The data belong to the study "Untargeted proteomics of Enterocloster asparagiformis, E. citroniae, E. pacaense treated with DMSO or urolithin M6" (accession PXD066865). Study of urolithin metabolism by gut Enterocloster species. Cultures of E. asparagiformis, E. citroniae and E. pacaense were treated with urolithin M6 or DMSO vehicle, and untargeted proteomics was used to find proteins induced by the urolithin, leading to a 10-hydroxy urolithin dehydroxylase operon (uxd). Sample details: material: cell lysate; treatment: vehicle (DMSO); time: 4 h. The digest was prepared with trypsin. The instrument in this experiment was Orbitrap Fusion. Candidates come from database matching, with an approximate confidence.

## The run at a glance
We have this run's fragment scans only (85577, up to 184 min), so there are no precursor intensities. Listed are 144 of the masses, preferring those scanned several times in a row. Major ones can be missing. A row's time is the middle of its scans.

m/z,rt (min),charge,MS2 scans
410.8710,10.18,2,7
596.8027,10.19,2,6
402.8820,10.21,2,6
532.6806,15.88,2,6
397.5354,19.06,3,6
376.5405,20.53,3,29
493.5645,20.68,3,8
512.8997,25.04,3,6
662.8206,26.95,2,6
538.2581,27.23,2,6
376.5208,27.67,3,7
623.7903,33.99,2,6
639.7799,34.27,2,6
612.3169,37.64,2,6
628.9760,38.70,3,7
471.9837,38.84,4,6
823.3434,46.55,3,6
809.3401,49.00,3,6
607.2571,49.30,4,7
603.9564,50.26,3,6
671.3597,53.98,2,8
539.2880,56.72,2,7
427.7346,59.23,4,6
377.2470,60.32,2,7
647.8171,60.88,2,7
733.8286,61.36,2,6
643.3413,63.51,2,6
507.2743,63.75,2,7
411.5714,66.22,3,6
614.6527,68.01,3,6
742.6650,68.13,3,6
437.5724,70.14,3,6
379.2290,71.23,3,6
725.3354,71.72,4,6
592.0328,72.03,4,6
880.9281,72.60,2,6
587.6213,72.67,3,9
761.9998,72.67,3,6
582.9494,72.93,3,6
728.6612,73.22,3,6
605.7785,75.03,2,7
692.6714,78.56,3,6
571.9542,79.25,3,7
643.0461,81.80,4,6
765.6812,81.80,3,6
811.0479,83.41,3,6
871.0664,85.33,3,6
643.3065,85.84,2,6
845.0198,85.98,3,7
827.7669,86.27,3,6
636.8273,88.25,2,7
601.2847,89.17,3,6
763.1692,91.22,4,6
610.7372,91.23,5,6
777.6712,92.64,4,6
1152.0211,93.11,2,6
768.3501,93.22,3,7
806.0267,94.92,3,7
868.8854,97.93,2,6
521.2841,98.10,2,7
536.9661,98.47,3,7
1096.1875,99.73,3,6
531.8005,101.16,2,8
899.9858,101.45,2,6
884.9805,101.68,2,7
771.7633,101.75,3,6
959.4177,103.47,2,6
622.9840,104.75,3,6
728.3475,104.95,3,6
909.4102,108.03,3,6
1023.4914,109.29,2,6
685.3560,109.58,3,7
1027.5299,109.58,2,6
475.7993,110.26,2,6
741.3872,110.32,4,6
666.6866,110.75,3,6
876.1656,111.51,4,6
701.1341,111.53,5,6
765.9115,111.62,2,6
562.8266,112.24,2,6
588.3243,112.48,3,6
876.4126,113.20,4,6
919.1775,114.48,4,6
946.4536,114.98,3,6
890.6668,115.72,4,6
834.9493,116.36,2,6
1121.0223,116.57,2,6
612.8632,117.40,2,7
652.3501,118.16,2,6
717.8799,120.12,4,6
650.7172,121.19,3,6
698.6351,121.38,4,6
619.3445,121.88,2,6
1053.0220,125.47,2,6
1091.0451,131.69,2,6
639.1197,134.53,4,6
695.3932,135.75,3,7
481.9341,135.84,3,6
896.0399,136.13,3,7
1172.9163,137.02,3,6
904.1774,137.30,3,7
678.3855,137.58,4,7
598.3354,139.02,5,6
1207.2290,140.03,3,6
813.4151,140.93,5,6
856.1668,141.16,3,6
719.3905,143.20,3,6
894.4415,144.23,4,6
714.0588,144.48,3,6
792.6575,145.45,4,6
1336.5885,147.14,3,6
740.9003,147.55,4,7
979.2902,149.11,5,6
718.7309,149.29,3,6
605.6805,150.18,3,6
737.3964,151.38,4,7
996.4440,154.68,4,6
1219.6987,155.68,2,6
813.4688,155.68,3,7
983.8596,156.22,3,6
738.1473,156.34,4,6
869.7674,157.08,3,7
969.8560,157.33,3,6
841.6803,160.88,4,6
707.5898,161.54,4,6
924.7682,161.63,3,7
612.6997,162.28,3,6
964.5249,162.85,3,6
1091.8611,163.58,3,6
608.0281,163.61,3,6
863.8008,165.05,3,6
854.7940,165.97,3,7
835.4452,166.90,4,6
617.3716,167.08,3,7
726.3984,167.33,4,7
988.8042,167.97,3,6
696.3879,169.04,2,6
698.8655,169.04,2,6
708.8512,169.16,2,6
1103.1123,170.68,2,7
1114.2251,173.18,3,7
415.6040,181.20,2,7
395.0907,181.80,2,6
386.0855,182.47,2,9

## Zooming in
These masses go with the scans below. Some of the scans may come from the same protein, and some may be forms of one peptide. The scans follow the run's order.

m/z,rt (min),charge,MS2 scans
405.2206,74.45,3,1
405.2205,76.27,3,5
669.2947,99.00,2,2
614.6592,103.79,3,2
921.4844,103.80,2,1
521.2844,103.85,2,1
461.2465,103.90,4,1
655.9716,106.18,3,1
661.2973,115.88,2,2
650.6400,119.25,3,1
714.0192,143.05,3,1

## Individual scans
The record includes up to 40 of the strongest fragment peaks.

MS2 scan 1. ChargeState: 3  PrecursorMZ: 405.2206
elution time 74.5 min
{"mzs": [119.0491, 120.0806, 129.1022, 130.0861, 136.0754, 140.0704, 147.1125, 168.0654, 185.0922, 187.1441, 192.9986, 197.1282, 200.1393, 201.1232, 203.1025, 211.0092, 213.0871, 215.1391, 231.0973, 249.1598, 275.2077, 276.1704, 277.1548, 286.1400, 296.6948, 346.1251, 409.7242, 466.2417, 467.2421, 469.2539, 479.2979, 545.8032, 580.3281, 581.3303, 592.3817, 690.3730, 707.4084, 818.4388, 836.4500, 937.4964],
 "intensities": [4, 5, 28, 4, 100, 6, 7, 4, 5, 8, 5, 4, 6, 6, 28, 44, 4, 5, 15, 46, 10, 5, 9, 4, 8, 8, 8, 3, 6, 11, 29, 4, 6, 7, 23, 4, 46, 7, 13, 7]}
Identified fragments:
ion	m/z
y(1) +K	147.1125
y(2) +K	275.2077
y(4) +GF	479.2979
y(5) +L	592.3817
y(5) 2+	296.6948
y(6) +D	707.4084
y(7) +E	836.4500
y(8) +T	937.4964
y(8) 2+	469.2539
b(2) +YL	277.1548
y(1)-H2O	129.1022
y(1)-NH3	130.0861
y(7)-H2O	818.4388
y(7)-H2O 2+	409.7242
a(2)	249.1598
int LT-CO	187.1441
int LT-H2O	197.1282
int TE-CO	203.1025
int TE-H2O	213.0871
int LT	215.1391
int TE	231.0973
int FK	276.1704
int DLG	286.1400
int TED	346.1251
imm. F	120.0806
imm. Y	136.0754
Sequence: YLTEDLGFKK
Estimated confidence: 0.99

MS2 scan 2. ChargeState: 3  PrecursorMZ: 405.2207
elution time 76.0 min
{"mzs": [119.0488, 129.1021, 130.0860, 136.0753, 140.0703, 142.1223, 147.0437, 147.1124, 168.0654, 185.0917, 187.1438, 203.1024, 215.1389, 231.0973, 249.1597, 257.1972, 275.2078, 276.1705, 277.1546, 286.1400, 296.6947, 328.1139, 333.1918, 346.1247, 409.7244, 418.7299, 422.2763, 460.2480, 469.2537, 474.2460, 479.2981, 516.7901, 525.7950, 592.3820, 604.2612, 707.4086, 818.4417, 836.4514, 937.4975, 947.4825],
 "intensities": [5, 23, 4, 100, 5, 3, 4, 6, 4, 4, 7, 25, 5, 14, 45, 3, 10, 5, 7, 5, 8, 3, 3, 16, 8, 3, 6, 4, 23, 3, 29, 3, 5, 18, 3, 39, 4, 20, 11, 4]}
Same precursor as scan 1, but 2 min later. The peaks in common include that scan's y(2), y(4), y(5), y(5) 2+, y(6), y(7), y(8) and y(8) 2+.
Identified fragments:
ion	m/z
y(1) +K	147.1124
y(2) +K	275.2078
y(3) +F	422.2763
y(4) +G	479.2981
y(5) +L	592.3820
y(5) 2+	296.6947
y(6) +D	707.4086
y(7) +E	836.4514
y(7) 2+	418.7299
y(8) +T	937.4975
y(8) 2+	469.2537
y(9) 2+ +L	525.7950
b(2) +YL	277.1546
y(1)-H2O	129.1021
y(1)-NH3	130.0860
y(2)-H2O	257.1972
y(7)-H2O	818.4417
y(7)-H2O 2+	409.7244
y(8)-H2O 2+	460.2480
y(9)-H2O 2+	516.7901
b(5)-H2O	604.2612
a(2)	249.1597
int LT-CO	187.1438
int TE-CO	203.1024
int LT	215.1389
int TE	231.0973
int FK	276.1705
int DLG	286.1400
int TED-H2O	328.1139
int GFK	333.1918
int TED	346.1247
imm. Y	136.0753
Sequence: YLTEDLGFKK
Estimated confidence: 0.99

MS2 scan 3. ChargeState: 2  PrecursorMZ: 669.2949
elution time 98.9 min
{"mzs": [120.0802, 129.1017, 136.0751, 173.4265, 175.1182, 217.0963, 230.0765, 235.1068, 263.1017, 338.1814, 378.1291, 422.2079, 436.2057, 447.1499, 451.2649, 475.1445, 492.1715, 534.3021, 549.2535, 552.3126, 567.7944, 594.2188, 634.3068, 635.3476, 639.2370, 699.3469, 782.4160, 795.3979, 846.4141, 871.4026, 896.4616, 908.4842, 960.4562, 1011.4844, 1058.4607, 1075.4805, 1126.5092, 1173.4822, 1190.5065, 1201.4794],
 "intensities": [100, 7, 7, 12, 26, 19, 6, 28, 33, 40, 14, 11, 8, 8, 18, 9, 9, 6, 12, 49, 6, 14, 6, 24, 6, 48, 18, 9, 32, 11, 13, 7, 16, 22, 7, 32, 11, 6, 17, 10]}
Identified fragments:
ion	m/z
y(1) +R	175.1182
y(2) +Y	338.1814
y(3) +L	451.2649
y(4) +T	552.3126
y(5) +M[+15.9949]	699.3469
y(6) +F	846.4141
y(7) +N	960.4562
y(8) +D	1075.4805
y(9) +D	1190.5065
b(2) +FD	263.1017
b(3) +D	378.1291
b(4) +N	492.1715
b(5) +F	639.2370
y(4)-H2O	534.3021
y(5)-CH4SO	635.3476
y(6)-CH4SO	782.4160
y(7)-CH4SO	896.4616
y(8)-CH4SO	1011.4844
y(8)-NH3	1058.4607
y(9)-CH4SO	1126.5092
y(9)-NH3	1173.4822
b(4)-NH3	475.1445
a(2)	235.1068
int DN	230.0765
imm. F	120.0802
imm. Y	136.0751
Sequence: FDDNFM[+15.9949]TLYR
Estimated confidence: 0.99

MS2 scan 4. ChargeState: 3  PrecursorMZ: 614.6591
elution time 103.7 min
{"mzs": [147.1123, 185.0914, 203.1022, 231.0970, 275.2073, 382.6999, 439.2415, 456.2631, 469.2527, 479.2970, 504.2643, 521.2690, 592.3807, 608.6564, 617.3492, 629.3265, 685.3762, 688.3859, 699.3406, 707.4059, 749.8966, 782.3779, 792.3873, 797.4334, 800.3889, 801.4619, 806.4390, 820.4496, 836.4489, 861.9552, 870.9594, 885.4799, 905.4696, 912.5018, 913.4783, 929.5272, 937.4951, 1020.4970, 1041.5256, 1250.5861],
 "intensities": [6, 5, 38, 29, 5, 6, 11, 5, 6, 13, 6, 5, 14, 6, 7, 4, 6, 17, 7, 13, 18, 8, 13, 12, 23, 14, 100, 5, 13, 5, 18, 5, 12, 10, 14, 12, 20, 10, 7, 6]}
Against scan 2, the neutral mass is about 628.32 Da heavier. Recurring here: scan 2's y(1), y(2), y(4), y(5), y(6), y(7), y(8) and y(8) 2+. Shifted by that mass: that scan's b(2) to 905.4696 (b(7) here).
Identified fragments:
ion	m/z
y(1) +K	147.1123
y(2) +K	275.2073
y(4) +GF	479.2970
y(5) +L	592.3807
y(6) +D	707.4059
y(7) +E	836.4489
y(8) +T	937.4951
y(8) 2+	469.2527
y(11) 2+ +RYL	685.3762
y(12) 2+ +E	749.8966
y(13) 2+ +L	806.4390
y(14) 2+ +E	870.9594
b(2) +TE	231.0970
b(5) +LER	629.3265
b(6) +Y	792.3873
b(7) +L	905.4696
b(10) +TED	1250.5861
y(13)-H2O 2+	797.4334
y(14)-H2O 2+	861.9552
a(2)	203.1022
precursor-H2O 3+	608.6564
Sequence: TELERYLTEDLGFKK
Estimated confidence: 0.99
Further peaks fit a co-eluting peptide: TTARPGDTIQLALDLEK, charge 3, m/z 614.67; its peaks: y(4) 504.2643, y(5) 617.3492, y(6) 688.3859, b(7) 699.3406, b(8) 800.3889, y(8) 929.5272, b(10) 1041.5256

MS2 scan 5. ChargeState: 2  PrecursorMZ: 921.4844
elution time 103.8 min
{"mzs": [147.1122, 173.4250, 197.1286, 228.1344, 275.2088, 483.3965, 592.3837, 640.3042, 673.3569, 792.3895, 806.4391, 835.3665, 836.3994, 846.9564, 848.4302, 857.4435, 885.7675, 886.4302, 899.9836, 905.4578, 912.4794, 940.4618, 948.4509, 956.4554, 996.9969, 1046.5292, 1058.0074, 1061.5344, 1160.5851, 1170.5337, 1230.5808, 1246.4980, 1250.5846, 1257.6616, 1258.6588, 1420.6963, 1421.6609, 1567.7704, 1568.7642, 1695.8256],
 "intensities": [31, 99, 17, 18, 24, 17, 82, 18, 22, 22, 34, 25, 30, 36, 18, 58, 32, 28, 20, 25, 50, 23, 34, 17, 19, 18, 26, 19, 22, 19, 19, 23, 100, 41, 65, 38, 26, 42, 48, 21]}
The same neutral mass as scan 4, in a different charge state and at about the same time. Shared peaks include that scan's b(6), b(7), b(10), y(1), y(2), y(5) and y(13) 2+.
Identified fragments:
ion	m/z
y(1) +K	147.1122
y(2) +K	275.2088
y(5) +LGF	592.3837
y(13) 2+	806.4391
b(6)	792.3895
b(7) +L	905.4578
b(10) +TED	1250.5846
b(12) +LG	1420.6963
b(13) +F	1567.7704
b(14) +K	1695.8256
b(14) 2+	848.4302
precursor-H2O 2+	912.4794
b(13) isotope	1568.7642
Sequence: TELERYLTEDLGFKK
Estimated confidence: 0.99

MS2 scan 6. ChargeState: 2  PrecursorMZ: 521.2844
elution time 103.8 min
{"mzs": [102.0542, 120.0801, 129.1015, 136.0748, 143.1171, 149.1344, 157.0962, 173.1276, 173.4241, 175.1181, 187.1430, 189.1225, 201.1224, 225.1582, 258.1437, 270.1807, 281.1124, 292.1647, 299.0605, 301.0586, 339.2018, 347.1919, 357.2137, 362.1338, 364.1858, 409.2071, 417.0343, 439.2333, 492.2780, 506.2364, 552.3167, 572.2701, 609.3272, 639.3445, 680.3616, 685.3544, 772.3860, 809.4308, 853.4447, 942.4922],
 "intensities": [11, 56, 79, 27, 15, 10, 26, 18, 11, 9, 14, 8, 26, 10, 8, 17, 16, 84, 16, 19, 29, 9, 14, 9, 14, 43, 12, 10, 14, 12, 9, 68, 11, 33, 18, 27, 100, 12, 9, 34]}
Identified fragments:
ion	m/z
y(2) +FD	281.1124
y(3) +K	409.2071
y(4) +Y	572.2701
y(5) +I	685.3544
y(6) +S	772.3860
y(8) +GI	942.4922
b(2) +VG	157.0962
b(3) +I	270.1807
b(4) +S	357.2137
b(4)-H2O	339.2018
a(2)	129.1015
int IS-CO	173.1276
int IS	201.1224
int GIS	258.1437
int YK	292.1647
int SIY	364.1858
int YKF	439.2333
int SIYK	492.2780
int IYKF	552.3167
imm. F	120.0801
imm. Y	136.0748
Sequence: VGISIYKFD
Estimated confidence: 0.99

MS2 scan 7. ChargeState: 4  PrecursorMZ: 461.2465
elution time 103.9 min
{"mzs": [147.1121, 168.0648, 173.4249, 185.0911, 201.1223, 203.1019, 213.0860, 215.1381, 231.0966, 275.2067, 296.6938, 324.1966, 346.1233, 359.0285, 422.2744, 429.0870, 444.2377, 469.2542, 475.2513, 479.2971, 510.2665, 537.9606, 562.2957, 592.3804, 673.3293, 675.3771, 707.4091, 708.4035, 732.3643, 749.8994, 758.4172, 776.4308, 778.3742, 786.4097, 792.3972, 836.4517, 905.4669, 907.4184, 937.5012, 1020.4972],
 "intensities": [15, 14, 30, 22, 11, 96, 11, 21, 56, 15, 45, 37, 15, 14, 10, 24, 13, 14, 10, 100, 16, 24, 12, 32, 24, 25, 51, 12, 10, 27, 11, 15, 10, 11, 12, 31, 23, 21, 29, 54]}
Same neutral mass as scan 4, in a different charge state and at about the same time. Recurring here: scan 4's y(2), y(4), y(5), y(6), y(7), y(8), y(8) 2+ and y(12) 2+.
Identified fragments:
ion	m/z
y(1) +K	147.1121
y(2) +K	275.2067
y(3) +F	422.2744
y(4) +G	479.2971
y(5) +L	592.3804
y(5) 2+	296.6938
y(6) +D	707.4091
y(7) +E	836.4517
y(8) +T	937.5012
y(8) 2+	469.2542
y(12) 2+	749.8994
y(13) 3+ +L	537.9606
b(2) +TE	231.0966
b(6)	792.3972
b(7) +L	905.4669
b(2)-H2O	213.0860
b(7)-H2O 2+	444.2377
b(11)-H2O 2+	673.3293
a(2)	203.1019
int LT	215.1381
int TED	346.1233
int LERY	562.2957
Sequence: TELERYLTEDLGFKK
Estimated confidence: 0.99

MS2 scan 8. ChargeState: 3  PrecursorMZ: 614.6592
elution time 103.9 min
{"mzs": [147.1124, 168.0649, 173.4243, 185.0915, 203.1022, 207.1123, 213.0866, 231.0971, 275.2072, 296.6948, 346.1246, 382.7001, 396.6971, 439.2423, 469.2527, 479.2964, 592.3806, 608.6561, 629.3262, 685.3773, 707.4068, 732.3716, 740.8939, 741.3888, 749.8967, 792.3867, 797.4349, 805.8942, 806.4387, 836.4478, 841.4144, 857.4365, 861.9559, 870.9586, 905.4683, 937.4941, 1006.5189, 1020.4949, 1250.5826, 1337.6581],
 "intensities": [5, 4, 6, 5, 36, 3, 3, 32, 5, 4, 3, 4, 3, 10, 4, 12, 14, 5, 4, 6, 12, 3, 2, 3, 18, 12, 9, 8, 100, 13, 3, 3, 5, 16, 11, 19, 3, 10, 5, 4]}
Same precursor as scan 4 and at about the same time. Recurring here: scan 4's y(6), y(7), y(8), y(8) 2+, y(11) 2+, y(12) 2+, y(13) 2+ and y(14) 2+.
Identified fragments:
ion	m/z
y(1) +K	147.1124
y(2) +K	275.2072
y(4) +GF	479.2964
y(5) +L	592.3806
y(5) 2+	296.6948
y(6) +D	707.4068
y(7) +E	836.4478
y(8) +T	937.4941
y(8) 2+	469.2527
y(11) 2+ +RYL	685.3773
y(12) 2+ +E	749.8967
y(13) 2+ +L	806.4387
y(14) 2+ +E	870.9586
b(2) +TE	231.0971
b(5) +LER	629.3262
b(6) +Y	792.3867
b(6) 2+	396.6971
b(7) +L	905.4683
b(8) +T	1006.5189
b(10) +ED	1250.5826
y(12)-H2O 2+	740.8939
y(12)-NH3 2+	741.3888
y(13)-H2O 2+	797.4349
y(14)-H2O 2+	861.9559
b(2)-H2O	213.0866
a(2)	203.1022
precursor-H2O 3+	608.6561
int TED	346.1246
Sequence: TELERYLTEDLGFKK
Estimated confidence: 0.99

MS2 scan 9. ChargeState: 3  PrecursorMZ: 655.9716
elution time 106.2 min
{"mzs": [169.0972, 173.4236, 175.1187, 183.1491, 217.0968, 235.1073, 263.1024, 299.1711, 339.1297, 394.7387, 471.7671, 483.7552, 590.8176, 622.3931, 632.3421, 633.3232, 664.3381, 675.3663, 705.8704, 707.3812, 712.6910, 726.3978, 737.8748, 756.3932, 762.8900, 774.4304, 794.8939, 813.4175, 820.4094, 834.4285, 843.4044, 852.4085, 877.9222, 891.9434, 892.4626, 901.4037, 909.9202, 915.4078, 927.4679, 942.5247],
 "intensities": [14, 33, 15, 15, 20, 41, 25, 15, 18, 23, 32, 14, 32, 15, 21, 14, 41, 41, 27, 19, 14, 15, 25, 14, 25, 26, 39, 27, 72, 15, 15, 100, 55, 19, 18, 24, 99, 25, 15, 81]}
Identified fragments:
ion	m/z
y(1) +R	175.1187
y(7) 2+	483.7552
y(9) 2+ +TL	590.8176
y(10) 2+ +M[+15.9949]	664.3381
y(11) 2+ +F	737.8748
y(12) 2+ +N	794.8939
y(13) 2+ +D	852.4085
y(14) 2+ +D	909.9202
b(2) +FD	263.1024
y(10)-CH4SO 2+	632.3421
y(11)-CH4SO 2+	705.8704
y(12)-CH4SO 2+	762.8900
y(13)-CH4SO 2+	820.4094
y(13)-H2O 2+	843.4044
y(14)-CH4SO 2+	877.9222
y(14)-NH3 2+	901.4037
a(2)	235.1073
Sequence: FDDNFM[+15.9949]TLYRTELER
Estimated confidence: 0.99

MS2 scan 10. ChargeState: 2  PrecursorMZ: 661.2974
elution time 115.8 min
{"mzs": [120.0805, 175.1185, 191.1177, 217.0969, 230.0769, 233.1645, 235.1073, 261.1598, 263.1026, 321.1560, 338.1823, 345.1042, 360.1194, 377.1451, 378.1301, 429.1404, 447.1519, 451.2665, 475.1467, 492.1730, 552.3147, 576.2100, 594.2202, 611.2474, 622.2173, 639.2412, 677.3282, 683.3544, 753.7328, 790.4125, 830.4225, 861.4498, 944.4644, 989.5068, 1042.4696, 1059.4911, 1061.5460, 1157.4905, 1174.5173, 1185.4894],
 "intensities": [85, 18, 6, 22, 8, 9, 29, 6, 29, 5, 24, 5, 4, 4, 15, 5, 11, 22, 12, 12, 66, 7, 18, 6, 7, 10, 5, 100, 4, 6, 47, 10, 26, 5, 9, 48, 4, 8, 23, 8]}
Compared with scan 3, this peptide measures about 15.99 Da lighter. Shared peaks include that scan's b(2), b(3), b(4), b(5), y(1), y(2), y(3) and y(4). Moved by the same mass: that scan's y(5) to 683.3544, y(6) to 830.4225, y(7) to 944.4644, y(8) to 1059.4911, y(9) to 1174.5173.
Identified fragments:
ion	m/z
y(1) +R	175.1185
y(2) +Y	338.1823
y(3) +L	451.2665
y(4) +T	552.3147
y(5) +M	683.3544
y(6) +F	830.4225
y(7) +N	944.4644
y(8) +D	1059.4911
y(9) +D	1174.5173
b(2) +FD	263.1026
b(3) +D	378.1301
b(4) +N	492.1730
b(5) +F	639.2412
y(2)-NH3	321.1560
y(8)-NH3	1042.4696
y(9)-NH3	1157.4905
b(3)-H2O	360.1194
b(4)-NH3	475.1467
b(5)-NH3	622.2173
a(2)	235.1073
a(5)	611.2474
int DN	230.0769
int DDN	345.1042
int DNF	377.1451
imm. F	120.0805
Sequence: FDDNFMTLYR
Estimated confidence: 0.99

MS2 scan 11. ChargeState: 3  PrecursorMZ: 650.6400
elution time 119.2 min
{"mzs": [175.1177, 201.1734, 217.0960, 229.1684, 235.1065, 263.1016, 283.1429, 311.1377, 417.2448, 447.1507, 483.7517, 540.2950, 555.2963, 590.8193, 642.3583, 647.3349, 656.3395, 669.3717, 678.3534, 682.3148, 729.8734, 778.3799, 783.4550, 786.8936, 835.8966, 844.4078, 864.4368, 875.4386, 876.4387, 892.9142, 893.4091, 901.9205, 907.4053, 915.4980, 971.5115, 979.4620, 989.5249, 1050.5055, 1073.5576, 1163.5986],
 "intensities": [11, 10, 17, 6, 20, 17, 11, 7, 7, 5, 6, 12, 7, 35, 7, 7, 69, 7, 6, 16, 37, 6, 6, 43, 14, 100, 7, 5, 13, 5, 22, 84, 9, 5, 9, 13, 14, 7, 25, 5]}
Against scan 9, this peptide measures about 15.99 Da lighter. Shared peaks include that scan's b(2), y(1), y(7) 2+ and y(9) 2+. Moved by the same mass, divided by the ion's charge: scan 9's y(10) 2+ to 656.3395, y(11) 2+ to 729.8734, y(12) 2+ to 786.8936, y(13) 2+ to 844.4078, y(14) 2+ to 901.9205.
Identified fragments:
ion	m/z
y(1) +R	175.1177
y(3) +LE	417.2448
y(5) +TE	647.3349
y(7) 2+ +YR	483.7517
y(8) 2+ +L	540.2950
y(9) 2+ +T	590.8193
y(10) 2+ +M	656.3395
y(11) 2+ +F	729.8734
y(12) 2+ +N	786.8936
y(13) 2+ +D	844.4078
y(14) 2+ +D	901.9205
b(2) +FD	263.1016
y(9)-NH3	1163.5986
y(12)-NH3 2+	778.3799
y(13)-NH3 2+	835.8966
y(14)-H2O 2+	892.9142
y(14)-NH3 2+	893.4091
a(2)	235.1065
Sequence: FDDNFMTLYRTELER
Estimated confidence: 0.99

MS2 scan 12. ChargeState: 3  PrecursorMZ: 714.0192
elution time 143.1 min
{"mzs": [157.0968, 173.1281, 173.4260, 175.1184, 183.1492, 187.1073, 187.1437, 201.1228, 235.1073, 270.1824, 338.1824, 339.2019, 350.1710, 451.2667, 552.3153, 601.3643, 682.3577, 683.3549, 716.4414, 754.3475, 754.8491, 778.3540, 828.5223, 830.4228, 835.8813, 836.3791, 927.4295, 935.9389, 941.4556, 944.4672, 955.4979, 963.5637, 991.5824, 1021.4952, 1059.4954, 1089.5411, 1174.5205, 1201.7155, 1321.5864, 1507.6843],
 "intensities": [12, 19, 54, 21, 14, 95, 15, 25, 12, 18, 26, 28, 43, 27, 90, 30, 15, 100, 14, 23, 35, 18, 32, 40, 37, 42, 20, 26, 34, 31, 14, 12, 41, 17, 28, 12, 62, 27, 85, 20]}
Compared with scan 10, this peptide measures about 818.46 Da heavier. Shared peaks include scan 10's y(2), y(3), y(4), y(5), y(6), y(7), y(8) and y(9).
Identified fragments:
ion	m/z
y(1) +R	175.1184
y(2) +Y	338.1824
y(3) +L	451.2667
y(4) +T	552.3153
y(5) +M	683.3549
y(6) +F	830.4228
y(7) +N	944.4672
y(8) +D	1059.4954
y(9) +D	1174.5205
y(10) +F	1321.5864
y(11) +K[+58.0055]	1507.6843
y(11) 2+	754.3475
y(12) 2+ +Y	835.8813
y(14) 2+ +SI	935.9389
b(2) +VG	157.0968
b(3) +I	270.1824
b(4)-H2O	339.2019
int IS-CO	173.1281
int IS	201.1228
int YK[+58.0055]	350.1710
y(11) 2+ isotope	754.8491
y(12) 2+ isotope	836.3791
Sequence: VGISIYK[+58.0055]FDDNFMTLYR
Estimated confidence: 0.75

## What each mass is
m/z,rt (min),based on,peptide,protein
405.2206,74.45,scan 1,YLTEDLGFKK,D-galactose/methyl-galactoside binding periplasmic protein MglB (A0A3E2VFC3)
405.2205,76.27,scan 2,YLTEDLGFKK,D-galactose/methyl-galactoside binding periplasmic protein MglB (A0A3E2VFC3)
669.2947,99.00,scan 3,FDDNFM[+15.9949]TLYR,D-galactose/methyl-galactoside binding periplasmic protein MglB (A0A3E2VFC3)
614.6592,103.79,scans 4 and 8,TELERYLTEDLGFKK,D-galactose/methyl-galactoside binding periplasmic protein MglB (A0A3E2VFC3)
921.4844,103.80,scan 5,TELERYLTEDLGFKK,D-galactose/methyl-galactoside binding periplasmic protein MglB (A0A3E2VFC3)
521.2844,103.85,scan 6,VGISIYKFD,D-galactose/methyl-galactoside binding periplasmic protein MglB (A0A3E2VFC3)
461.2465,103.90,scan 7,TELERYLTEDLGFKK,D-galactose/methyl-galactoside binding periplasmic protein MglB (A0A3E2VFC3)
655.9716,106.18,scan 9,FDDNFM[+15.9949]TLYRTELER,D-galactose/methyl-galactoside binding periplasmic protein MglB (A0A3E2VFC3)
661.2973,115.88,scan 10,FDDNFMTLYR,D-galactose/methyl-galactoside binding periplasmic protein MglB (A0A3E2VFC3)
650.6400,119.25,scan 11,FDDNFMTLYRTELER,D-galactose/methyl-galactoside binding periplasmic protein MglB (A0A3E2VFC3)
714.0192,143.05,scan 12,VGISIYK[+58.0055]FDDNFMTLYR (uncertain),"D-galactose/methyl-galactoside binding periplasmic protein MglB (A0A3E2VFC3), if the peptide is right"

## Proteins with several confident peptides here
- Scans 1, 2, 3, 4, 5, 6, 7, 8, 9, 10 and 11: 5 peptides of D-galactose/methyl-galactoside binding periplasmic protein MglB (ABID13_000051, A0A3E2VFC3, Enterocloster citroniae). These scans cover residues 72-103 of its 375 residues. Scan 12 may belong here too.